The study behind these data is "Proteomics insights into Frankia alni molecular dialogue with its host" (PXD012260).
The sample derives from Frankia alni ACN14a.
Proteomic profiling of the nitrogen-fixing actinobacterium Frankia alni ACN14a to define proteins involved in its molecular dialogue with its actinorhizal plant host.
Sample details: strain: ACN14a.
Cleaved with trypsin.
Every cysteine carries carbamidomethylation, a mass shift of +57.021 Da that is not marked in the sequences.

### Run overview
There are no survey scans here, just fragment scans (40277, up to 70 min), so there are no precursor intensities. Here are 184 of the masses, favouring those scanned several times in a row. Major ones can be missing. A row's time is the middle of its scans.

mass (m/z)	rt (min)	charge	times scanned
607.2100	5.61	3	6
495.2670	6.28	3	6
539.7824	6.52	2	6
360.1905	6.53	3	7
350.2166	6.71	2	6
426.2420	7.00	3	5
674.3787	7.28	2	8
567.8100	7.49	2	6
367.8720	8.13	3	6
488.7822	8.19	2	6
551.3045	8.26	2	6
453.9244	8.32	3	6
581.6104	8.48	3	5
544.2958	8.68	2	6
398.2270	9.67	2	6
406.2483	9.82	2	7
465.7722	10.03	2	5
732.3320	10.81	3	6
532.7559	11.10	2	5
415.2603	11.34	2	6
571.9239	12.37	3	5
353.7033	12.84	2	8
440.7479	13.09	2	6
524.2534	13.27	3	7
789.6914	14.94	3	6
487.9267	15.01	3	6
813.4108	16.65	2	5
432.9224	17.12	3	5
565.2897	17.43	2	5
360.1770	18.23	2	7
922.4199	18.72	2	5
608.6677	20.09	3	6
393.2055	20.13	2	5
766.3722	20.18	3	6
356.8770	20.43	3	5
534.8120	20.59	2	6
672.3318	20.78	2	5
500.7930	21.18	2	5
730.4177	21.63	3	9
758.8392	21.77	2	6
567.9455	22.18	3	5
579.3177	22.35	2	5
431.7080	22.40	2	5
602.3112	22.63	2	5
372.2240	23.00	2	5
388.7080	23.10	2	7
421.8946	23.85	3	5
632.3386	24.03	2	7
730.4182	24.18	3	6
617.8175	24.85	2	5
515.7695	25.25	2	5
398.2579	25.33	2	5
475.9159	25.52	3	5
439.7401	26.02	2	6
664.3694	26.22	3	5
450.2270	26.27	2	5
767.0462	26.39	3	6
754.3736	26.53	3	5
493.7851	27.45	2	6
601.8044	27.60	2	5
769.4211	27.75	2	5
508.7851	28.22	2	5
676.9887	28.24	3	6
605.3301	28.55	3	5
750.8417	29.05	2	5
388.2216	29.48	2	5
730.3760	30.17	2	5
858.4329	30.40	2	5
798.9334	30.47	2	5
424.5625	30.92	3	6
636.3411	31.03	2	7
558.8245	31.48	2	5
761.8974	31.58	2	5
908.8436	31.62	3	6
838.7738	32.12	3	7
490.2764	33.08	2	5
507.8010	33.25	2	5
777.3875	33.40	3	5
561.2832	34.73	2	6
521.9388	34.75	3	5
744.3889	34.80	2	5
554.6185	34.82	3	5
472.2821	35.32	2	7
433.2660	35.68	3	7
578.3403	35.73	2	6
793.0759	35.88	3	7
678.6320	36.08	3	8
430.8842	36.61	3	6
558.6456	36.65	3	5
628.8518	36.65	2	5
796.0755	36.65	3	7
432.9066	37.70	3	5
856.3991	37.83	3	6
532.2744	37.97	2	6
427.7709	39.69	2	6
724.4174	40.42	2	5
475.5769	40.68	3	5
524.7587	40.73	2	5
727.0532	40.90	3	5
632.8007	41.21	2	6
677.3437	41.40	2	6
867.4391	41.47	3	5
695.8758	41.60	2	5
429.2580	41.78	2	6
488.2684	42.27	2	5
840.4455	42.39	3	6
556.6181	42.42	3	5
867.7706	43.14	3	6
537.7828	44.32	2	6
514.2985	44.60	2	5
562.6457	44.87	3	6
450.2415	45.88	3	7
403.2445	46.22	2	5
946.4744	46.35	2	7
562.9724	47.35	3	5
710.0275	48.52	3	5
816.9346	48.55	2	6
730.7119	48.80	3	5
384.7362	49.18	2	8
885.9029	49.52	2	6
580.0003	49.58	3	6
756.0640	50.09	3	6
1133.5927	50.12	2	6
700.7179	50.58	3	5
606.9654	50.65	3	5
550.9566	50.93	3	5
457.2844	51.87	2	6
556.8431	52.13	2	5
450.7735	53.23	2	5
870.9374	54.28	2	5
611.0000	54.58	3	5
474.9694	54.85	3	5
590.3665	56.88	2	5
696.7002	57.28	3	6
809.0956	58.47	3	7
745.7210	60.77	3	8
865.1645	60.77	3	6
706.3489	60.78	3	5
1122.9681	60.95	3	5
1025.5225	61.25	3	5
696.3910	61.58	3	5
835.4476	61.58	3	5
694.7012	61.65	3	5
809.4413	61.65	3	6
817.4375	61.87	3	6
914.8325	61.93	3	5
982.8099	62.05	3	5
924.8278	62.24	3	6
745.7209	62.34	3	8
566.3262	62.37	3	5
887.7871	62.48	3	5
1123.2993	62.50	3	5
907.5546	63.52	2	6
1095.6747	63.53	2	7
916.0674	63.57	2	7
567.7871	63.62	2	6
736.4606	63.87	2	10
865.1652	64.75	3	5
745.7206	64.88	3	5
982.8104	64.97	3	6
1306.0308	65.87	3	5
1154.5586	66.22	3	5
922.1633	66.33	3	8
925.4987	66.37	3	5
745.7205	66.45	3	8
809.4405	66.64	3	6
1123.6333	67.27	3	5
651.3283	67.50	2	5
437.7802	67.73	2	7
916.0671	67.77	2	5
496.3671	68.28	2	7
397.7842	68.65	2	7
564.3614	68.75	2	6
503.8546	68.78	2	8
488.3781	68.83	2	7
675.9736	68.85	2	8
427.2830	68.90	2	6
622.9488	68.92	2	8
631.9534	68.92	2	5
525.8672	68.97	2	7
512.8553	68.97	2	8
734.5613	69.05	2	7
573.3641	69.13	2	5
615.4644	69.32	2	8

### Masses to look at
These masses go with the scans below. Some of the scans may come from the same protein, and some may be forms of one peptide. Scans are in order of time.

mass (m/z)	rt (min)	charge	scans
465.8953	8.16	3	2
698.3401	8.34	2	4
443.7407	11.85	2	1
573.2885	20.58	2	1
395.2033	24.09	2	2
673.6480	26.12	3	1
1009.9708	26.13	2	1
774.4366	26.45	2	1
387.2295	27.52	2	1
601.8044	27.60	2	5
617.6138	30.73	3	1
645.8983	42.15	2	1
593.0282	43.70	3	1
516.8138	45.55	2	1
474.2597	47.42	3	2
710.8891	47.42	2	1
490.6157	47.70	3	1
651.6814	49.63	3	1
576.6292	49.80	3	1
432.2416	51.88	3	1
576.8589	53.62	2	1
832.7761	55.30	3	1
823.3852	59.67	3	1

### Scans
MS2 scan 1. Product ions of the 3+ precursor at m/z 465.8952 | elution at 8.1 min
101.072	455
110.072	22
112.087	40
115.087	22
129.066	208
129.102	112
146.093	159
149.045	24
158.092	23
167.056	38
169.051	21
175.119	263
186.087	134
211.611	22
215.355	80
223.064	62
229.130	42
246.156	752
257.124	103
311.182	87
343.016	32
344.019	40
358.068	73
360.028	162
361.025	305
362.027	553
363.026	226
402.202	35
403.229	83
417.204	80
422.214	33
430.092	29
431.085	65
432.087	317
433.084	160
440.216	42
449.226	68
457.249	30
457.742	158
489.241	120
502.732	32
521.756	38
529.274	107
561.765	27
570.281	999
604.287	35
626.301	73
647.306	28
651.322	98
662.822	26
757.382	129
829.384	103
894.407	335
Peptide candidates:
* AGQPGRPAGDGADAR | 99%
Protein: Probable cytosol aminopeptidase (pepA, Q0RCV5)
Labelled peaks: 570.281: y12²⁺, 246.156: y2, 101.072: a2, 175.119: y1, 129.066: b2, 186.087: int GQ, 489.241: y5, 829.384: y9, 257.124: b3, 311.182: int PGR, 229.130: a3, 112.087: immonium R-NH3, 521.756: y11²⁺, 561.765: y12-NH3²⁺, 662.822: y14²⁺, 158.092: y1-NH3

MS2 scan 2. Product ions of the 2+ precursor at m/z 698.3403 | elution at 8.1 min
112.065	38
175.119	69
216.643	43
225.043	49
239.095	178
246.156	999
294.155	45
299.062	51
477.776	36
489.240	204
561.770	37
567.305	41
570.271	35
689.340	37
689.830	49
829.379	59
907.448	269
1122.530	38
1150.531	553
The same neutral mass as scan 1, at another charge and at about the same time. Shared peaks include that scan's y1, y2, y5, y9 and y12²⁺.
Peptide candidates:
* AGQPGRPAGDGADAR | 90%
Protein: Probable cytosol aminopeptidase (pepA, Q0RCV5)
Labelled peaks: 246.156: y2, 1150.531: b13, 907.448: b10, 489.240: y5, 175.119: y1, 829.379: y9, 689.830: prec-NH3²⁺, 567.305: b6, 1122.530: y12-NH3, 561.770: y12-NH3²⁺, 689.340: prec-H2O²⁺, 570.271: y12²⁺

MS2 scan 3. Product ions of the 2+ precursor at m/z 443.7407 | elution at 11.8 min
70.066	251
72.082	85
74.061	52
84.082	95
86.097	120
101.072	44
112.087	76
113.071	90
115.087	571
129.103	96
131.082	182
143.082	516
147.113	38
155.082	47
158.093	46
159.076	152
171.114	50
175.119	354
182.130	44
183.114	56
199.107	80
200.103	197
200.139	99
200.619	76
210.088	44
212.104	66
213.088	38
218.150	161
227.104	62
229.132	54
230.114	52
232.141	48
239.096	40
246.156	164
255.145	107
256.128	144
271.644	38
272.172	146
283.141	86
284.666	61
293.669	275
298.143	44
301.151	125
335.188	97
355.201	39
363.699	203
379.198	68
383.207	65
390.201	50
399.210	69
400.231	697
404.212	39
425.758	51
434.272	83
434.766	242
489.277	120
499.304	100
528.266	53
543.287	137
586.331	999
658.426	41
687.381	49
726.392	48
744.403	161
Peptide candidates:
* AAGTSVPAGR | 80%
* AAGTPGTVGR | 5%
More than one peptide fits the precursor and some of the fragments.
Labelled peaks, assuming the first: 586.331: y6, 400.231: y4, 115.087: a2, 143.082: b2, 175.119: y1, 293.669: y6²⁺, 70.066: immonium P, 363.699: y8-H2O²⁺, 200.103: b3, 131.082: int GT-CO, 744.403: y8, 159.076: int GT, 301.151: b4, 499.304: y5, 335.188: y7-H2O²⁺, 283.141: b4-H2O, 72.082: immonium V, 112.087: immonium R-NH3, 212.104: int AGT-H2O, 383.207: y4-NH3, 284.666: y6-H2O²⁺, 230.114: int AGT, 74.061: immonium T, 687.381: y7, 232.141: y2, 726.392: y8-H2O, 158.093: y1-NH3, 355.201: int SVPA

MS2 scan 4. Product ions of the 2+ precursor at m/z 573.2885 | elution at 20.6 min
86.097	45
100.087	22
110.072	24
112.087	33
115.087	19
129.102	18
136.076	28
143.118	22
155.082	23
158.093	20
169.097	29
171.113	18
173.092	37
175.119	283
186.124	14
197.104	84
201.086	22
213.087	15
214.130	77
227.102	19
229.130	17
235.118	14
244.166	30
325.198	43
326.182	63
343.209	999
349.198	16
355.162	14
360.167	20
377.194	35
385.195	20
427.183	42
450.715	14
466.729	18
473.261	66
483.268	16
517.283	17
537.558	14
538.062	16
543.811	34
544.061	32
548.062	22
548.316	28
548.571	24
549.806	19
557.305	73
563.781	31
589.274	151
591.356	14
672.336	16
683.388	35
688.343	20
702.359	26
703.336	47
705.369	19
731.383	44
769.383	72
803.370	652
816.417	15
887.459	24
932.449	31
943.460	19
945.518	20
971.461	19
Peptide candidates:
* GRYPDVDPAR | 99%
Protein: Luciferase-like domain-containing protein (FRAAL0761, Q0RSM8)
Labelled peaks: 343.209: y3, 803.370: b7, 175.119: y1, 589.274: b5, 197.104: b2-NH3, 214.130: b2, 557.305: y5, 769.383: y7, 326.182: y3-NH3, 325.198: y3-H2O, 427.183: int PDVD, 377.194: b3, 112.087: immonium R-NH3, 932.449: y8, 169.097: int PA, 136.076: immonium Y, 360.167: b3-NH3, 385.195: y7²⁺, 688.343: b6, 158.093: y1-NH3, 971.461: b9, 943.460: a9, 466.729: y8²⁺, 229.130: y2-NH3, 672.336: y6, 349.198: a3, 213.087: int PD, 450.715: b8²⁺

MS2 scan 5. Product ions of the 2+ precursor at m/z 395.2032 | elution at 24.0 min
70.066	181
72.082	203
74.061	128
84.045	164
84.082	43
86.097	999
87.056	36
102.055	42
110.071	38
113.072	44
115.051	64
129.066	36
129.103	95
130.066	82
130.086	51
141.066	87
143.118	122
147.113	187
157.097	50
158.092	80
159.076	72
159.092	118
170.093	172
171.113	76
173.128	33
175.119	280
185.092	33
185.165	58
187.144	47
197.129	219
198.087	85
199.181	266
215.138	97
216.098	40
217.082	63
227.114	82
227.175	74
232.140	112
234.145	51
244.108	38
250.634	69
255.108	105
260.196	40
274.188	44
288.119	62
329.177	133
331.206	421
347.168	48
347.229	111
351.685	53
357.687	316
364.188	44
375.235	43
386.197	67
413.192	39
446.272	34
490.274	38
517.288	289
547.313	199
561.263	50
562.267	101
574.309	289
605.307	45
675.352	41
Peptide candidates:
* GGTGWGVR | 99%
Protein: Probable cytosol aminopeptidase (pepA, Q0RCV5)
Labelled peaks: 331.206: y3, 357.687: y7-H2O²⁺, 574.309: y5, 517.288: y4, 175.119: y1, 72.082: immonium V, 329.177: y6-H2O²⁺, 74.061: immonium T, 159.092: immonium W, 255.108: b4-H2O, 198.087: b3-H2O, 158.092: y1-NH3, 250.634: y4-NH3²⁺, 386.197: prec-H2O²⁺, 115.051: b2, 274.188: y2, 675.352: y6, 216.098: b3, 87.056: a2

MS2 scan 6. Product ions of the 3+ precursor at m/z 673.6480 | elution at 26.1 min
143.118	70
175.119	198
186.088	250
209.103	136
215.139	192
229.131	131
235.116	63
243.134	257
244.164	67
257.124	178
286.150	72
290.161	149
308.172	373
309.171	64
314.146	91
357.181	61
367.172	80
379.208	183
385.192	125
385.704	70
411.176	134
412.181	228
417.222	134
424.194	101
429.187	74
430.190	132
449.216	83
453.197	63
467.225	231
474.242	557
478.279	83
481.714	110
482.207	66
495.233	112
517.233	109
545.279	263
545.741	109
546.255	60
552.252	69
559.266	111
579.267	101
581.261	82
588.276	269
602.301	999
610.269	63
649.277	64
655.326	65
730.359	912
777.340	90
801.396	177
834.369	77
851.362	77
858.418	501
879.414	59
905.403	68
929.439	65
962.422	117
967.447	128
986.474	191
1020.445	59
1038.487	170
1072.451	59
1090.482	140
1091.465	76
Peptide candidates:
* IEYDGAGAGAGAGAGAGAGAGGGGAR | 99%
Protein: Probable cytosol aminopeptidase (pepA, Q0RCV5)
Labelled peaks: 602.301: y8, 730.359: y10, 474.242: y6, 858.418: y12, 545.279: y7, 243.134: b2, 186.088: int GAG, 175.119: y1, 215.139: a2, 986.474: y14, 257.124: int GAGA, 801.396: y11, 1090.482: b13, 417.222: y5, 229.131: y2-NH3, 962.422: b11, 777.340: b8, 834.369: b9, 286.150: y3-NH3, 905.403: b10, 649.277: b6

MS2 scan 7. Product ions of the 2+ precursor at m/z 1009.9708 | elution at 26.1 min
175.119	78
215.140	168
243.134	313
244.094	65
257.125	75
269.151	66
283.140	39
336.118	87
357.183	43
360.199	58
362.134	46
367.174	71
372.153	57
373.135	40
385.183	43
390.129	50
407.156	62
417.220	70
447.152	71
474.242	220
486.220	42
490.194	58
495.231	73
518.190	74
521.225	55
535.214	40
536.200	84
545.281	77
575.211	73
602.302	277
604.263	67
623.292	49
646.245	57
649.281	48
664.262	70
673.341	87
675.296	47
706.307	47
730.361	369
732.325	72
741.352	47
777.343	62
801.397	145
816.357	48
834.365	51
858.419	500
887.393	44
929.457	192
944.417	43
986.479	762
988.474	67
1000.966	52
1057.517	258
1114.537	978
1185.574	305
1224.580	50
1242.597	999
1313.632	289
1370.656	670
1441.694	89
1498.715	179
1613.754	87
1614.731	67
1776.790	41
The same neutral mass as scan 6, at another charge and at about the same time. Shared peaks include scan 6's y5, y6, y7, y8, y10, y11, y12 and y14.
Peptide candidates:
* IEYDGAGAGAGAGAGAGAGAGGGGAR | 99%
Protein: Probable cytosol aminopeptidase (pepA, Q0RCV5)
Labelled peaks: 1242.597: y18, 1114.537: y16, 986.479: y14, 1370.656: y20, 858.419: y12, 730.361: y10, 243.134: b2, 1185.574: y17, 1313.632: y19, 602.302: y8, 1057.517: y15, 474.242: y6, 929.457: y13, 1498.715: y22, 215.140: a2, 801.397: y11, 1441.694: y21, 1613.754: y23, 336.118: int YDG, 673.341: y9, 175.119: y1, 545.281: y7, 257.125: int GAGA, 417.220: y5, 244.094: int DGA, 777.343: b8, 407.156: int YDGA, 360.199: y4, 521.225: b4, 1000.966: prec-H2O²⁺, 834.365: b9, 649.281: b6, 816.357: b9-H2O, 741.352: y22-NH3²⁺, 706.307: b7, 887.393: b10-H2O, 944.417: b11-H2O, 1776.790: y24

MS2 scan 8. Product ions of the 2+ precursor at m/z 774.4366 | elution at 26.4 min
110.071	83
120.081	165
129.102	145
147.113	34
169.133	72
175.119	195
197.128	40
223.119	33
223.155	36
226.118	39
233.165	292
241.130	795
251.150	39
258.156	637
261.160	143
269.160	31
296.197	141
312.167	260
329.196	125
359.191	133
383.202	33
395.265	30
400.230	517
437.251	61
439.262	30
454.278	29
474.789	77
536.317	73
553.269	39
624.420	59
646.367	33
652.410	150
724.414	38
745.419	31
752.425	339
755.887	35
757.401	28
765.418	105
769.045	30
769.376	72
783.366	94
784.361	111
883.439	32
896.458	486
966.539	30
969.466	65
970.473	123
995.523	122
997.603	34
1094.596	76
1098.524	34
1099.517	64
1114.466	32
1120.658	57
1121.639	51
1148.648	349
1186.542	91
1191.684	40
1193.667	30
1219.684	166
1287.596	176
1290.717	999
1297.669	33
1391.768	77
Peptide candidates:
* TRPVVVPGAAAEAPGR | 99%
Protein: Probable cytosol aminopeptidase (pepA, Q0RCV5)
Labelled peaks: 1290.717: y14, 241.130: b2-NH3, 258.156: b2, 400.230: y4, 896.458: y10, 1148.648: b12, 312.167: y3-NH3, 175.119: y1, 1219.684: b13, 652.410: b6, 296.197: int PVV, 329.196: y3, 995.523: y11, 474.789: b10²⁺, 1094.596: y12, 536.317: b5-NH3, 169.133: int PV-CO, 437.251: b4-NH3, 624.420: a6, 197.128: int PV, 1191.684: a13, 226.118: int PGA, 383.202: y4-NH3, 1193.667: y13, 395.265: int PVVV, 439.262: b9²⁺, 454.278: b4
Probable second peptide in the scan: LFTSESVTEGHPDK, charge 2, m/z 773.87; its peaks: 147.113: y1, 261.160: b2, 359.191: y3, 553.269: y5, 783.366: y7, 969.466: y9

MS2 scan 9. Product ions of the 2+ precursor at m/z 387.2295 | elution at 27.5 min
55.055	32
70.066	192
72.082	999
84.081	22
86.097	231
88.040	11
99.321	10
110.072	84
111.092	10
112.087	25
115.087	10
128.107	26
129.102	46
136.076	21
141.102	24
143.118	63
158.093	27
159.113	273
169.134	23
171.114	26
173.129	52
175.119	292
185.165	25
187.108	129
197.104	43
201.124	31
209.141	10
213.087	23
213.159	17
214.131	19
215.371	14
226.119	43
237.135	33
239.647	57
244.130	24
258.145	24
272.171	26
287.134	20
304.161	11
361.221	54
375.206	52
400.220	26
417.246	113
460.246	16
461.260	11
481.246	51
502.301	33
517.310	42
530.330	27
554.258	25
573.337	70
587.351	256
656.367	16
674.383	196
Peptide candidates:
* VSGLLER | 99%
Protein: Probable cytosol aminopeptidase (pepA, Q0RCV5)
Labelled peaks: 72.082: immonium V, 175.119: y1, 159.113: a2, 587.351: y5, 86.097: immonium L/I, 674.383: y6, 187.108: b2, 417.246: y3, 143.118: int GL-CO, 226.119: b3-H2O, 530.330: y4, 158.093: y1-NH3, 400.220: y3-NH3, 171.114: int GL, 112.087: immonium R-NH3, 244.130: b3, 258.145: int SGL, 287.134: y2-NH3, 656.367: y6-H2O, 304.161: y2

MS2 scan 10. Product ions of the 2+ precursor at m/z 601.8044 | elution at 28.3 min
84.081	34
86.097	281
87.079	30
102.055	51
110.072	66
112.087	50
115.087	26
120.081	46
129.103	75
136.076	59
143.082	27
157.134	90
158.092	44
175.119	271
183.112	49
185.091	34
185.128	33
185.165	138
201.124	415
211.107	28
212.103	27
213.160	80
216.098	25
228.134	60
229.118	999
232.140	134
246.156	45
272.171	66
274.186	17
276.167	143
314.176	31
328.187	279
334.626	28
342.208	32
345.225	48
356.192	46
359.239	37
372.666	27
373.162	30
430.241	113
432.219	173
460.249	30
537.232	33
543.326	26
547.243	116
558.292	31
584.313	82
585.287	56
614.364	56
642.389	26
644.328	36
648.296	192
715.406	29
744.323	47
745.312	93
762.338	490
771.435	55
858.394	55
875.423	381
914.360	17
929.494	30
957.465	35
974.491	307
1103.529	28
Peptide candidates:
* VEVLNTDAEGR | 99%
Protein: Probable cytosol aminopeptidase (pepA, Q0RCV5)
Labelled peaks: 229.118: b2, 762.338: y7, 201.124: a2, 875.423: y8, 974.491: y9, 86.097: immonium L/I, 328.187: b3, 175.119: y1, 648.296: y6, 432.219: y4, 185.165: int VL-CO, 232.140: y2, 547.243: y5, 745.312: y7-NH3, 213.160: int VL, 228.134: int LN, 858.394: y8-NH3, 102.055: immonium E, 112.087: immonium R-NH3, 744.323: y7-H2O, 158.092: y1-NH3, 957.465: y9-NH3, 373.162: y7-NH3²⁺, 211.107: b2-H2O, 1103.529: y10, 372.666: y7-H2O²⁺, 216.098: int NT
Probable second peptide in the scan: GSESAEVIPTGR, charge 2, m/z 601.80; its peaks: 430.241: y4, 543.326: y5, 642.389: y6, 771.435: y7

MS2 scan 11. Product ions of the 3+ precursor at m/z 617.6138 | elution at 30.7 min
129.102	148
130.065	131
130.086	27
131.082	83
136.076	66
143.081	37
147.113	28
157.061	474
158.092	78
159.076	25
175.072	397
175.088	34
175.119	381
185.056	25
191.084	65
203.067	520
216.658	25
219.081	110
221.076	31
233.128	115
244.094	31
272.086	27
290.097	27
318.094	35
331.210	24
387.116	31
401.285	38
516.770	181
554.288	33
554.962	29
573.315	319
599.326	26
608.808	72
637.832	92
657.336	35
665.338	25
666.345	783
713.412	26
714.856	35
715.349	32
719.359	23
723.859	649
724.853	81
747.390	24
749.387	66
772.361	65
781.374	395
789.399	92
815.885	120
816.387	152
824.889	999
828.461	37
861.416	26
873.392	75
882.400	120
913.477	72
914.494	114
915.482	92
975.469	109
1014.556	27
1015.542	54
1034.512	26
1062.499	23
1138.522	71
Peptide candidates:
* SDSDDGEISRGGTGWGVR | 99%
Protein: Probable cytosol aminopeptidase (pepA, Q0RCV5)
Labelled peaks: 824.889: y16²⁺, 666.345: y13²⁺, 723.859: y14²⁺, 203.067: b2, 175.072: a2, 781.374: y15²⁺, 175.119: y1, 573.315: y11²⁺, 516.770: y10²⁺, 816.387: y16-NH3²⁺, 882.400: y17²⁺, 815.885: y16-H2O²⁺, 637.832: y12²⁺, 789.399: y8, 131.082: int GT-CO, 158.092: y1-NH3, 873.392: y17-H2O²⁺, 318.094: int DSD, 714.856: y14-H2O²⁺, 715.349: y7-NH3, 387.116: b4-H2O, 290.097: b3, 272.086: b3-H2O, 185.056: b2-H2O, 159.076: int GT, 331.210: y3

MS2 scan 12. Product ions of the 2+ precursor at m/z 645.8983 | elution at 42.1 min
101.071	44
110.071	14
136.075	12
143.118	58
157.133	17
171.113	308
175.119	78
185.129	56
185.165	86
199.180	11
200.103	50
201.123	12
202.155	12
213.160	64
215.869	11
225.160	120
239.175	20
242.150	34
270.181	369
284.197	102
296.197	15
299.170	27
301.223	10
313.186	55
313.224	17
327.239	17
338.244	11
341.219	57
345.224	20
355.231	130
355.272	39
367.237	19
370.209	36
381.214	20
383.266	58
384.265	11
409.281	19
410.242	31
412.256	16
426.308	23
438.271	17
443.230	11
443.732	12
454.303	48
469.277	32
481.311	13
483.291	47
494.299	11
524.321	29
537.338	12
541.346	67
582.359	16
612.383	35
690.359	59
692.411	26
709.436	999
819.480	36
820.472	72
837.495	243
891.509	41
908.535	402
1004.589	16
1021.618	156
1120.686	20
Peptide candidates:
* VAVIAQPAPVGLR | 99%
Protein: Probable cytosol aminopeptidase (pepA, Q0RCV5)
Labelled peaks: 709.436: y7, 908.535: y9, 270.181: b3, 171.113: b2, 837.495: y8, 1021.618: y10, 355.231: int AVIA, 284.197: int AVI, 185.165: int VI-CO, 175.119: y1, 820.472: y8-NH3, 541.346: y5, 213.160: int VI, 143.118: a2, 383.266: b4, 185.129: int IA, 313.186: int IAQ, 200.103: int AQ, 454.303: b5, 101.071: immonium Q, 891.509: y9-NH3, 355.272: a4, 612.383: y6, 410.242: int IAQP, 524.321: y5-NH3, 692.411: y7-NH3, 426.308: a5, 1120.686: y11, 345.224: y3, 367.237: int PVGL, 157.133: int IA-CO, 412.256: int VIAQ, 582.359: b6, 1004.589: y10-NH3

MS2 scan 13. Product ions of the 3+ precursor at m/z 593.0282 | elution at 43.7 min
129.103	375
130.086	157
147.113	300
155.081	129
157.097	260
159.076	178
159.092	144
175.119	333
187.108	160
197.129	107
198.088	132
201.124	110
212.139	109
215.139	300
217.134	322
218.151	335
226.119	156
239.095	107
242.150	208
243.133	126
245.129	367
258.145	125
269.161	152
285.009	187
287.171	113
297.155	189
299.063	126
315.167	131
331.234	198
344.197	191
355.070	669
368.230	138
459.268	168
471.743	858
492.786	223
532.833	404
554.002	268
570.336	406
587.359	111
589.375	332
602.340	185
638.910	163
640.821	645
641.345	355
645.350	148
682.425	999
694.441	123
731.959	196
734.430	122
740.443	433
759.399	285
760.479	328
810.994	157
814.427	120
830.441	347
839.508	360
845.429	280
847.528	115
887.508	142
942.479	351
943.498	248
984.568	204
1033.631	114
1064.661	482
Peptide candidates:
* VGTGVSVLPGRNPVLLAK | 99%
Protein: Luciferase-like domain-containing protein (FRAAL0761, Q0RSM8)
Labelled peaks: 682.425: y13²⁺, 1064.661: y10, 532.833: y10²⁺, 129.103: a2, 839.508: y17²⁺, 218.151: y2, 589.375: y11²⁺, 147.113: y1, 157.097: b2, 331.234: y3, 731.959: y14²⁺, 297.155: b4-H2O, 638.910: y12²⁺, 810.994: y16²⁺, 130.086: y1-NH3, 315.167: b4, 258.145: b3, 287.171: a4, 587.359: prec-NH3³⁺, 201.124: y2-NH3

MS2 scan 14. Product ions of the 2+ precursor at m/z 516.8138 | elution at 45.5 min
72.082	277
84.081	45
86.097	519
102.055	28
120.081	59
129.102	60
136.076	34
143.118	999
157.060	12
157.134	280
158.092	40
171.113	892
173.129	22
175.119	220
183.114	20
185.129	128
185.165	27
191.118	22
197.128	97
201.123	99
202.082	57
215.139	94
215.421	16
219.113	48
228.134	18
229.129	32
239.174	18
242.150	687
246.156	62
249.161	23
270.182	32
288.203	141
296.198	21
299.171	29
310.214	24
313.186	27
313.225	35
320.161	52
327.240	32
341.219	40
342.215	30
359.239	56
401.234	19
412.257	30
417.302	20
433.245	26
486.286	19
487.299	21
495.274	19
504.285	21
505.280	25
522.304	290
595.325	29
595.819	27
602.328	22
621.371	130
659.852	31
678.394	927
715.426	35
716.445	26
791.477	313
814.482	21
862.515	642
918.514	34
Peptide candidates:
* AVALGVYIAR | 99%
Protein: Probable cytosol aminopeptidase (pepA, Q0RCV5)
Labelled peaks: 143.118: a2, 678.394: y6, 171.113: b2, 242.150: b3, 862.515: y8, 86.097: immonium L/I, 791.477: y7, 522.304: y4, 157.134: int AL-CO, 72.082: immonium V, 175.119: y1, 621.371: y5, 185.129: int AL, 246.156: y2, 359.239: y3, 320.161: int GVY, 158.092: y1-NH3, 341.219: int VALG, 136.076: immonium Y, 229.129: y2-NH3, 270.182: int LGV, 412.257: b5, 342.215: y3-NH3, 433.245: int LGVY, 505.280: y4-NH3

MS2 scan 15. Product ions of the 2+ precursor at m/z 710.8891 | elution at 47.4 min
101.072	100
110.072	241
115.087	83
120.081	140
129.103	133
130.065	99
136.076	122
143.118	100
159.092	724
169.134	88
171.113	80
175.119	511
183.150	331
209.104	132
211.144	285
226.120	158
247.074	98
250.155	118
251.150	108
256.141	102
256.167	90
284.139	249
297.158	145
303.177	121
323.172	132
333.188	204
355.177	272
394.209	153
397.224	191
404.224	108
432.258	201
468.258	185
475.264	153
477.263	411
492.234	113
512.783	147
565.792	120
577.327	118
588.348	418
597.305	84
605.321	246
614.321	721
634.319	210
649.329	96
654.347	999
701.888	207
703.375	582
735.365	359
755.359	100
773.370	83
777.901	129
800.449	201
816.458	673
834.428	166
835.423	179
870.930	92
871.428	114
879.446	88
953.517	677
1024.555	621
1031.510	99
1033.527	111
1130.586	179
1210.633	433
Peptide candidates:
* LPWAHLDIAGTAR | 99%
Protein: Probable cytosol aminopeptidase (pepA, Q0RCV5)
Labelled peaks: 654.347: y12²⁺, 159.092: immonium W, 953.517: y9, 816.458: y8, 1024.555: y10, 703.375: y7, 175.119: y1, 1210.633: y11, 588.348: y6, 477.263: y9²⁺, 183.150: a2, 211.144: b2, 355.177: int PWA, 284.139: int PW, 605.321: b5, 110.072: immonium H, 701.888: prec-H2O²⁺, 397.224: b3, 468.258: b4, 475.264: y5, 512.783: y10²⁺, 209.104: int AH, 577.327: a5, 492.234: int PWAH, 404.224: y4, 251.150: int HL, 597.305: y11-NH3²⁺

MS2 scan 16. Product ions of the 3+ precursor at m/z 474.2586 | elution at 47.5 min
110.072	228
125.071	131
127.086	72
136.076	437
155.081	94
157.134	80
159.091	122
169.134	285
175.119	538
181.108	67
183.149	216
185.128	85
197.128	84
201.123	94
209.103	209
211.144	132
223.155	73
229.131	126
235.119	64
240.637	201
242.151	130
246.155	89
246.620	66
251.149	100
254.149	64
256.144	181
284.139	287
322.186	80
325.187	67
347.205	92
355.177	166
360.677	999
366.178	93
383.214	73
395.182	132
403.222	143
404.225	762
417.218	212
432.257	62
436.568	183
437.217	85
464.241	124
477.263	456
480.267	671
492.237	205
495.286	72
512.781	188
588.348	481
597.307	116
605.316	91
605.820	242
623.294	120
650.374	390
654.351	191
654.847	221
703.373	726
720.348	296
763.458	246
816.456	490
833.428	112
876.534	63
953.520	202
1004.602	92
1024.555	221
Same neutral mass as scan 15, in a different charge state and at about the same time. The peaks in common include that scan's y6, y7, y8, y9, y9²⁺, y10, y10²⁺ and y12²⁺.
Peptide candidates:
* LPWAHLDIAGTAR | 90%
Protein: Probable cytosol aminopeptidase (pepA, Q0RCV5)
Labelled peaks: 404.225: y4, 703.373: y7, 175.119: y1, 816.456: y8, 588.348: y6, 477.263: y9²⁺, 720.348: int PWAHLD, 284.139: int PW, 605.820: y11²⁺, 110.072: immonium H, 1024.555: y10, 654.847: y12²⁺ 13C, 183.149: a2, 417.218: b7²⁺, 209.103: int AH, 492.237: int PWAH, 953.520: y9, 654.351: y12²⁺, 512.781: y10²⁺, 436.568: y12³⁺, 256.144: int PW-CO, 355.177: int PWA, 211.144: b2, 395.182: int WAH, 242.151: int IAG, 229.131: y2-NH3, 159.091: immonium W, 597.307: y11-NH3²⁺, 833.428: b7, 251.149: int HL, 366.178: int HLD, 347.205: y3, 605.316: b5, 246.155: y2, 185.128: int IA, 437.217: int AHLD, 322.186: int AHL, 157.134: int IA-CO, 223.155: int HL-CO, 181.108: int AH-CO
Probable second peptide in the scan: YGPVGAILGLPHAR, charge 3, m/z 474.27; its peaks: 383.214: y3, 480.267: y4, 650.374: y6, 763.458: y7, 1004.602: y10

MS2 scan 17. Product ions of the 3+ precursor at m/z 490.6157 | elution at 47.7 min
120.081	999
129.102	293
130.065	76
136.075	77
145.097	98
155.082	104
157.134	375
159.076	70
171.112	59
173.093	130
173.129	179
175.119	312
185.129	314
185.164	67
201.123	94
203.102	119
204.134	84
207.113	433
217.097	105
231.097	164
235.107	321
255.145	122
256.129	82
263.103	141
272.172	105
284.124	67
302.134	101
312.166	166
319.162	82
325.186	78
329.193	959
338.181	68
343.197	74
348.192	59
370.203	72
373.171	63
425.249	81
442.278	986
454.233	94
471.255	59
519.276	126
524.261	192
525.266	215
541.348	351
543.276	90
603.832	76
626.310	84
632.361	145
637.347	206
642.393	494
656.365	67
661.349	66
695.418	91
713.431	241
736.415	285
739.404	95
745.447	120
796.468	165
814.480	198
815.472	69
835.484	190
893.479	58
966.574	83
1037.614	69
Peptide candidates:
* IATEAGLTATVLGPR | 99%
Protein: Probable cytosol aminopeptidase (pepA, Q0RCV5)
Labelled peaks: 442.278: y4, 329.193: y3, 642.393: y6, 157.134: a2, 541.348: y5, 185.129: b2, 175.119: y1, 713.431: y7, 525.266: b6-H2O, 814.480: y8, 173.129: int TV-CO, 312.166: y3-NH3, 796.468: y8-H2O, 231.097: int TE, 173.093: int AT, 255.145: y2-NH3, 203.102: int TE-CO, 272.172: y2, 155.082: int GP, 302.134: int ATE, 145.097: int AT-CO, 739.404: b8-H2O, 201.123: int TV, 695.418: y7-H2O, 543.276: b6, 966.574: y10-H2O, 425.249: y4-NH3, 343.197: int AGLT, 1037.614: y11-H2O, 284.124: int ATE-H2O, 656.365: b7, 373.171: int ATEA, 171.112: int GL

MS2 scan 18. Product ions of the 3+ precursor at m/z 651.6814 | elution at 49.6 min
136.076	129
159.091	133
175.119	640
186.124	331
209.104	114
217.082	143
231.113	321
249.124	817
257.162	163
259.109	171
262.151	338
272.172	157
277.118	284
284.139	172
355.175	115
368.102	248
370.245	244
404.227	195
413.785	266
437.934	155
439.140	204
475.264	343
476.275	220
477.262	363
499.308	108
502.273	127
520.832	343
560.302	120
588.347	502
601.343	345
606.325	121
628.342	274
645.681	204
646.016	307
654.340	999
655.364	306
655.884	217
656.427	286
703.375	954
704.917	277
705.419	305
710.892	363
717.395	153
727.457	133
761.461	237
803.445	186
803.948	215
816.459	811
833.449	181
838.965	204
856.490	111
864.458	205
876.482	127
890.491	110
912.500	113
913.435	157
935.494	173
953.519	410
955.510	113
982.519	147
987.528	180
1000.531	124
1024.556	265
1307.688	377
Relative to scan 15, the neutral mass is about 532.26 Da heavier. Recurring here: that scan's y4, y5, y6, y7, y8, y9, y9²⁺ and y10. Shifted by that mass: that scan's b4 to 1000.531 (b9 here).
Peptide candidates:
* EFAGKLPWAHLDIAGTAR | 99%
Protein: Probable cytosol aminopeptidase (pepA, Q0RCV5)
Labelled peaks: 703.375: y7, 249.124: a2, 816.459: y8, 175.119: y1, 588.347: y6, 953.519: y9, 1307.688: y12, 710.892: y13²⁺, 477.262: y9²⁺, 475.264: y5, 186.124: int GK, 646.016: prec-H2O³⁺ 13C, 277.118: b2, 628.342: b6-H2O, 1024.556: y10, 370.245: int AGKL, 803.948: y15²⁺ 13C, 645.681: prec-H2O³⁺, 838.965: y16²⁺, 404.227: y4, 803.445: y15²⁺, 284.139: int PW, 259.109: b2-H2O, 257.162: int AGK, 982.519: b9-H2O, 159.091: immonium W, 1000.531: b9, 355.175: int PWA, 209.104: int AH, 912.500: y17²⁺

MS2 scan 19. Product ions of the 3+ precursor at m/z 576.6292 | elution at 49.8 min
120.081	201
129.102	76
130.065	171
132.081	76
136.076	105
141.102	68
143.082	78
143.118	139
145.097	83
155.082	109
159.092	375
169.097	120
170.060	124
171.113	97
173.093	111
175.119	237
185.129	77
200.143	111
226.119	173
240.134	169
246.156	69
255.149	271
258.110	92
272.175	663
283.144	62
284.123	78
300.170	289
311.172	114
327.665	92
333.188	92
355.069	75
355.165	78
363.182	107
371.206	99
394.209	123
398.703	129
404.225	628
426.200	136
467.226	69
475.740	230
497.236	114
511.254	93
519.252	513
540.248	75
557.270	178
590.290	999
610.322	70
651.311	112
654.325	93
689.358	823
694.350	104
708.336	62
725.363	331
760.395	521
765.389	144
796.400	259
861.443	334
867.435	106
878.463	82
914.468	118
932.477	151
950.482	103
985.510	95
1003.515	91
Peptide candidates:
* WLAADPAAATAVADASAR | 99%
Protein: Probable cytosol aminopeptidase (pepA, Q0RCV5)
Labelled peaks: 590.290: y6, 689.358: y7, 272.175: a2, 404.225: y4, 760.395: y8, 519.252: y5, 159.092: immonium W, 861.443: y9, 725.363: b7, 300.170: b2, 796.400: b8, 175.119: y1, 557.270: b5, 240.134: int PAA, 932.477: y10, 143.118: int AV-CO, 169.097: int PA, 914.468: y10-H2O, 311.172: int PAAA, 173.093: int AT, 155.082: int AT-H2O, 867.435: b9, 371.206: b3, 171.113: int AV, 985.510: y11-H2O, 654.325: b6, 258.110: int AAD, 333.188: y3, 1003.515: y11, 145.097: int AT-CO, 284.123: int ADP, 143.082: int AA, 185.129: int LA, 246.156: y2, 141.102: int PA-CO

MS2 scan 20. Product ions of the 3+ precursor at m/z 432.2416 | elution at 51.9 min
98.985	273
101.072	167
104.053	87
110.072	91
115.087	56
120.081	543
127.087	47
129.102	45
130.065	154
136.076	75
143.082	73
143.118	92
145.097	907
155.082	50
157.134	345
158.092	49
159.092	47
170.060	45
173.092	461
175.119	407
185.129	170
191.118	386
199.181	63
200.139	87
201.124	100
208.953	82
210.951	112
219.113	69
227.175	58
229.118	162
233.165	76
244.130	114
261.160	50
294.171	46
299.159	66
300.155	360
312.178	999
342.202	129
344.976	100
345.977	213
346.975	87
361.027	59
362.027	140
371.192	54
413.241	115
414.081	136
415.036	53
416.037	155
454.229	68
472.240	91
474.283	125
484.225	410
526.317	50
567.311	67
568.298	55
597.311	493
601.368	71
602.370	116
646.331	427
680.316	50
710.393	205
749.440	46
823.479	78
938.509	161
Peptide candidates:
* TAALDLLLGDHR | 99%
Protein: Acyl-CoA dehydrogenase, short-chain specific (FRAAL3489, Q0RK27)
Labelled peaks: 312.178: y2, 145.097: a2, 597.311: y5, 173.092: b2, 484.225: y4, 175.119: y1, 300.155: int ALD, 157.134: int AL-CO, 710.393: y6, 185.129: int AL, 229.118: int LD, 938.509: y8, 342.202: int LDL, 413.241: int ALDL, 244.130: b3, 201.124: int LD-CO, 110.072: immonium H, 472.240: b5, 823.479: y7, 143.082: int AA, 454.229: b5-H2O, 567.311: b6-H2O, 299.159: y5²⁺, 199.181: int LL-CO, 227.175: int LL, 115.087: int AA-CO, 371.192: int AALD, 155.082: b2-H2O, 158.092: y1-NH3

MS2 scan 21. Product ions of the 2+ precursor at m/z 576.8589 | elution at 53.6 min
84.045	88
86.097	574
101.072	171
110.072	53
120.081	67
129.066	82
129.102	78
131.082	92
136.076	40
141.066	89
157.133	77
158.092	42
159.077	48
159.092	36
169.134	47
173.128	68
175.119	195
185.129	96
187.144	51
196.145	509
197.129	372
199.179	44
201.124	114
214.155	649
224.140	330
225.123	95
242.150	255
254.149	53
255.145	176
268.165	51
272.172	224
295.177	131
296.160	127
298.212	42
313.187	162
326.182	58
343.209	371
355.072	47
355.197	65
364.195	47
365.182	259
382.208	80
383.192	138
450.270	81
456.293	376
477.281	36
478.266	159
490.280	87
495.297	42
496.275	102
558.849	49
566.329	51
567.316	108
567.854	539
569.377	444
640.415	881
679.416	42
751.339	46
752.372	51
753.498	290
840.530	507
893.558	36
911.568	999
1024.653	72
Peptide candidates:
* QLASLALLAPR | 99%
Protein: Luciferase-like domain-containing protein (FRAAL0761, Q0RSM8)
Labelled peaks: 911.568: y9, 640.415: y6, 214.155: a2, 86.097: immonium L/I, 567.854: prec-H2O²⁺, 840.530: y8, 569.377: y5, 456.293: y4, 343.209: y3, 224.140: b2-H2O, 753.498: y7, 242.150: b2, 272.172: y2, 175.119: y1, 255.145: y2-NH3, 101.072: a1, 313.187: b3, 383.192: b4-NH3, 295.177: b3-H2O, 296.160: b3-NH3, 201.124: int SL, 567.316: b6-NH3, 496.275: b5-NH3, 185.129: int LA, 225.123: b2-NH3, 131.082: int AS-CO, 141.066: int AS-H2O, 84.045: immonium Q-NH3, 382.208: b4-H2O, 157.133: int LA-CO, 1024.653: y10, 173.128: int SL-CO, 326.182: y3-NH3, 566.329: b6-H2O, 159.077: int AS, 495.297: b5-H2O, 158.092: y1-NH3, 298.212: int LAL, 679.416: b7-H2O, 893.558: y9-H2O

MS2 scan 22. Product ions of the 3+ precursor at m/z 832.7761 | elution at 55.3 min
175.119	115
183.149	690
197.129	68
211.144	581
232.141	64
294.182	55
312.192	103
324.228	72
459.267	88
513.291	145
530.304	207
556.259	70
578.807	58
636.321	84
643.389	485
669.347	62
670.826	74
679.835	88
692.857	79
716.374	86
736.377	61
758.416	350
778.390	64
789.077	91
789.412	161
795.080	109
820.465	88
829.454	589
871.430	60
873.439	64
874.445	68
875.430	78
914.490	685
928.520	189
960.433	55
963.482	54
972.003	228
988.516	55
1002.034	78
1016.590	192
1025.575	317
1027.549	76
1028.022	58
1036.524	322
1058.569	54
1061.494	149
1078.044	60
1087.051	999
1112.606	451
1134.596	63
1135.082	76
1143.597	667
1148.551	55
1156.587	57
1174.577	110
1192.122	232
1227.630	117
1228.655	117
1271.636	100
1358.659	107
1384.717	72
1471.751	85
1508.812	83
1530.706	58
Peptide candidates:
* LPLTEDYRPAIDSPVADLANIGR | 99%
Protein: Probable cytosol aminopeptidase (pepA, Q0RCV5)
Labelled peaks: 1087.051: y20²⁺, 183.149: a2, 914.490: y17²⁺, 1143.597: y21²⁺, 829.454: y8, 211.144: b2, 643.389: y6, 1112.606: y11, 758.416: y7, 1036.524: y19²⁺, 1025.575: y10, 1192.122: y22²⁺, 972.003: y18²⁺, 530.304: y5, 928.520: y9, 513.291: y10²⁺, 1227.630: y12, 175.119: y1, 795.080: y22³⁺, 312.192: int PLT, 459.267: y4, 1471.751: b13, 1508.812: y15, 692.857: b12²⁺, 1135.082: y21-NH3²⁺, 324.228: b3, 1384.717: b12, 556.259: int PLTED, 197.129: int PV, 232.141: y2, 1134.596: y21-H2O²⁺, 669.347: b6, 736.377: b13²⁺, 1078.044: y20-H2O²⁺, 578.807: b10²⁺, 988.516: b8, 294.182: int PLT-H2O, 963.482: y18-NH3²⁺

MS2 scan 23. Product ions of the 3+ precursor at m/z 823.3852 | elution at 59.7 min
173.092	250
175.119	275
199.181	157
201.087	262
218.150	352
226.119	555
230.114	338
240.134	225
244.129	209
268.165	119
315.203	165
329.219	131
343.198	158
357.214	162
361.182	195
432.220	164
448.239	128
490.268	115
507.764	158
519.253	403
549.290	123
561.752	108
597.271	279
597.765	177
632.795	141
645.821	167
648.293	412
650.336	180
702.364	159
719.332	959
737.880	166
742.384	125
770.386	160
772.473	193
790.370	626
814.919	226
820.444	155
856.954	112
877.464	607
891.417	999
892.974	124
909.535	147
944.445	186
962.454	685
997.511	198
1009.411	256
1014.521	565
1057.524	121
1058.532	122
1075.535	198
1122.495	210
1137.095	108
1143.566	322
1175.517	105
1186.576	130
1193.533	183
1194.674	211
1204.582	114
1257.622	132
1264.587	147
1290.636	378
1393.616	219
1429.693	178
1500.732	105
Peptide candidates:
* TAGLFSSDDDLAAELATAAESAGER | 99%
Protein: Probable cytosol aminopeptidase (pepA, Q0RCV5)
Labelled peaks: 891.417: y9, 719.332: y7, 962.454: y10, 790.370: y8, 226.119: int ATA-H2O, 648.293: y6, 519.253: y5, 230.114: b3, 175.119: y1, 201.087: int AE, 1009.411: b10, 173.092: b2, 1393.616: b14, 1122.495: b11, 244.129: int ATA, 1075.535: y11, 361.182: y3, 944.445: y10-H2O, 1193.533: b12, 315.203: a4, 432.220: y4, 357.214: int LATA, 343.198: b4, 1186.576: y12-H2O, 1058.532: y11-H2O 13C, 1057.524: y11-H2O, 490.268: b5, 1204.582: y12, 1175.517: b12-H2O

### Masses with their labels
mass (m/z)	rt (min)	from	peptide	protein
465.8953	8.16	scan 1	AGQPGRPAGDGADAR	pepA
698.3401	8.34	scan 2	AGQPGRPAGDGADAR	pepA
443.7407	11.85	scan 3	AAGTSVPAGR (uncertain)	-
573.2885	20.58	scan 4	GRYPDVDPAR	Luciferase-like domain-containing protein (Q0RSM8)
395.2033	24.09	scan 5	GGTGWGVR	pepA
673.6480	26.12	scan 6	IEYDGAGAGAGAGAGAGAGAGGGGAR	pepA
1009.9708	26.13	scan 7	IEYDGAGAGAGAGAGAGAGAGGGGAR	pepA
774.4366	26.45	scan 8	TRPVVVPGAAAEAPGR	pepA
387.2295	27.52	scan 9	VSGLLER	pepA
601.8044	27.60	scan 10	VEVLNTDAEGR	pepA
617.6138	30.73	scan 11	SDSDDGEISRGGTGWGVR	pepA
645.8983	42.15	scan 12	VAVIAQPAPVGLR	pepA
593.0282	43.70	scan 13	VGTGVSVLPGRNPVLLAK	Luciferase-like domain-containing protein (Q0RSM8)
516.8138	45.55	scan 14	AVALGVYIAR	pepA
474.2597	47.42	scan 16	LPWAHLDIAGTAR	pepA
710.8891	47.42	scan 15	LPWAHLDIAGTAR	pepA
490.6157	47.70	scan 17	IATEAGLTATVLGPR	pepA
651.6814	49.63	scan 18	EFAGKLPWAHLDIAGTAR	pepA
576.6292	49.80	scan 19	WLAADPAAATAVADASAR	pepA
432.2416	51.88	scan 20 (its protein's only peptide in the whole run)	TAALDLLLGDHR	Acyl-CoA dehydrogenase, short-chain specific (Q0RK27) (rests on one peptide)
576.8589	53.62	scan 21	QLASLALLAPR	Luciferase-like domain-containing protein (Q0RSM8)
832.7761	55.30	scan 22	LPLTEDYRPAIDSPVADLANIGR	pepA
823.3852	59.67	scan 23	TAGLFSSDDDLAAELATAAESAGER	pepA

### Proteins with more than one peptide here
- Scans 1, 2, 5, 6, 7, 8, 9, 10, 11, 12, 14, 15, 16, 17, 18, 19, 22 and 23: 15 peptides of Probable cytosol aminopeptidase (pepA, Q0RCV5). These scans cover residues 131-143, 156-193, 267-276, 298-312, 338-363, 446-456, 493-517, 521-543, 560-595 and 600-617 of its 619 residues.
- Scans 4, 13 and 21: 3 peptides of Luciferase-like domain-containing protein (FRAAL0761, Q0RSM8). These scans cover residues 61-89 and 258-267 of its 322 residues.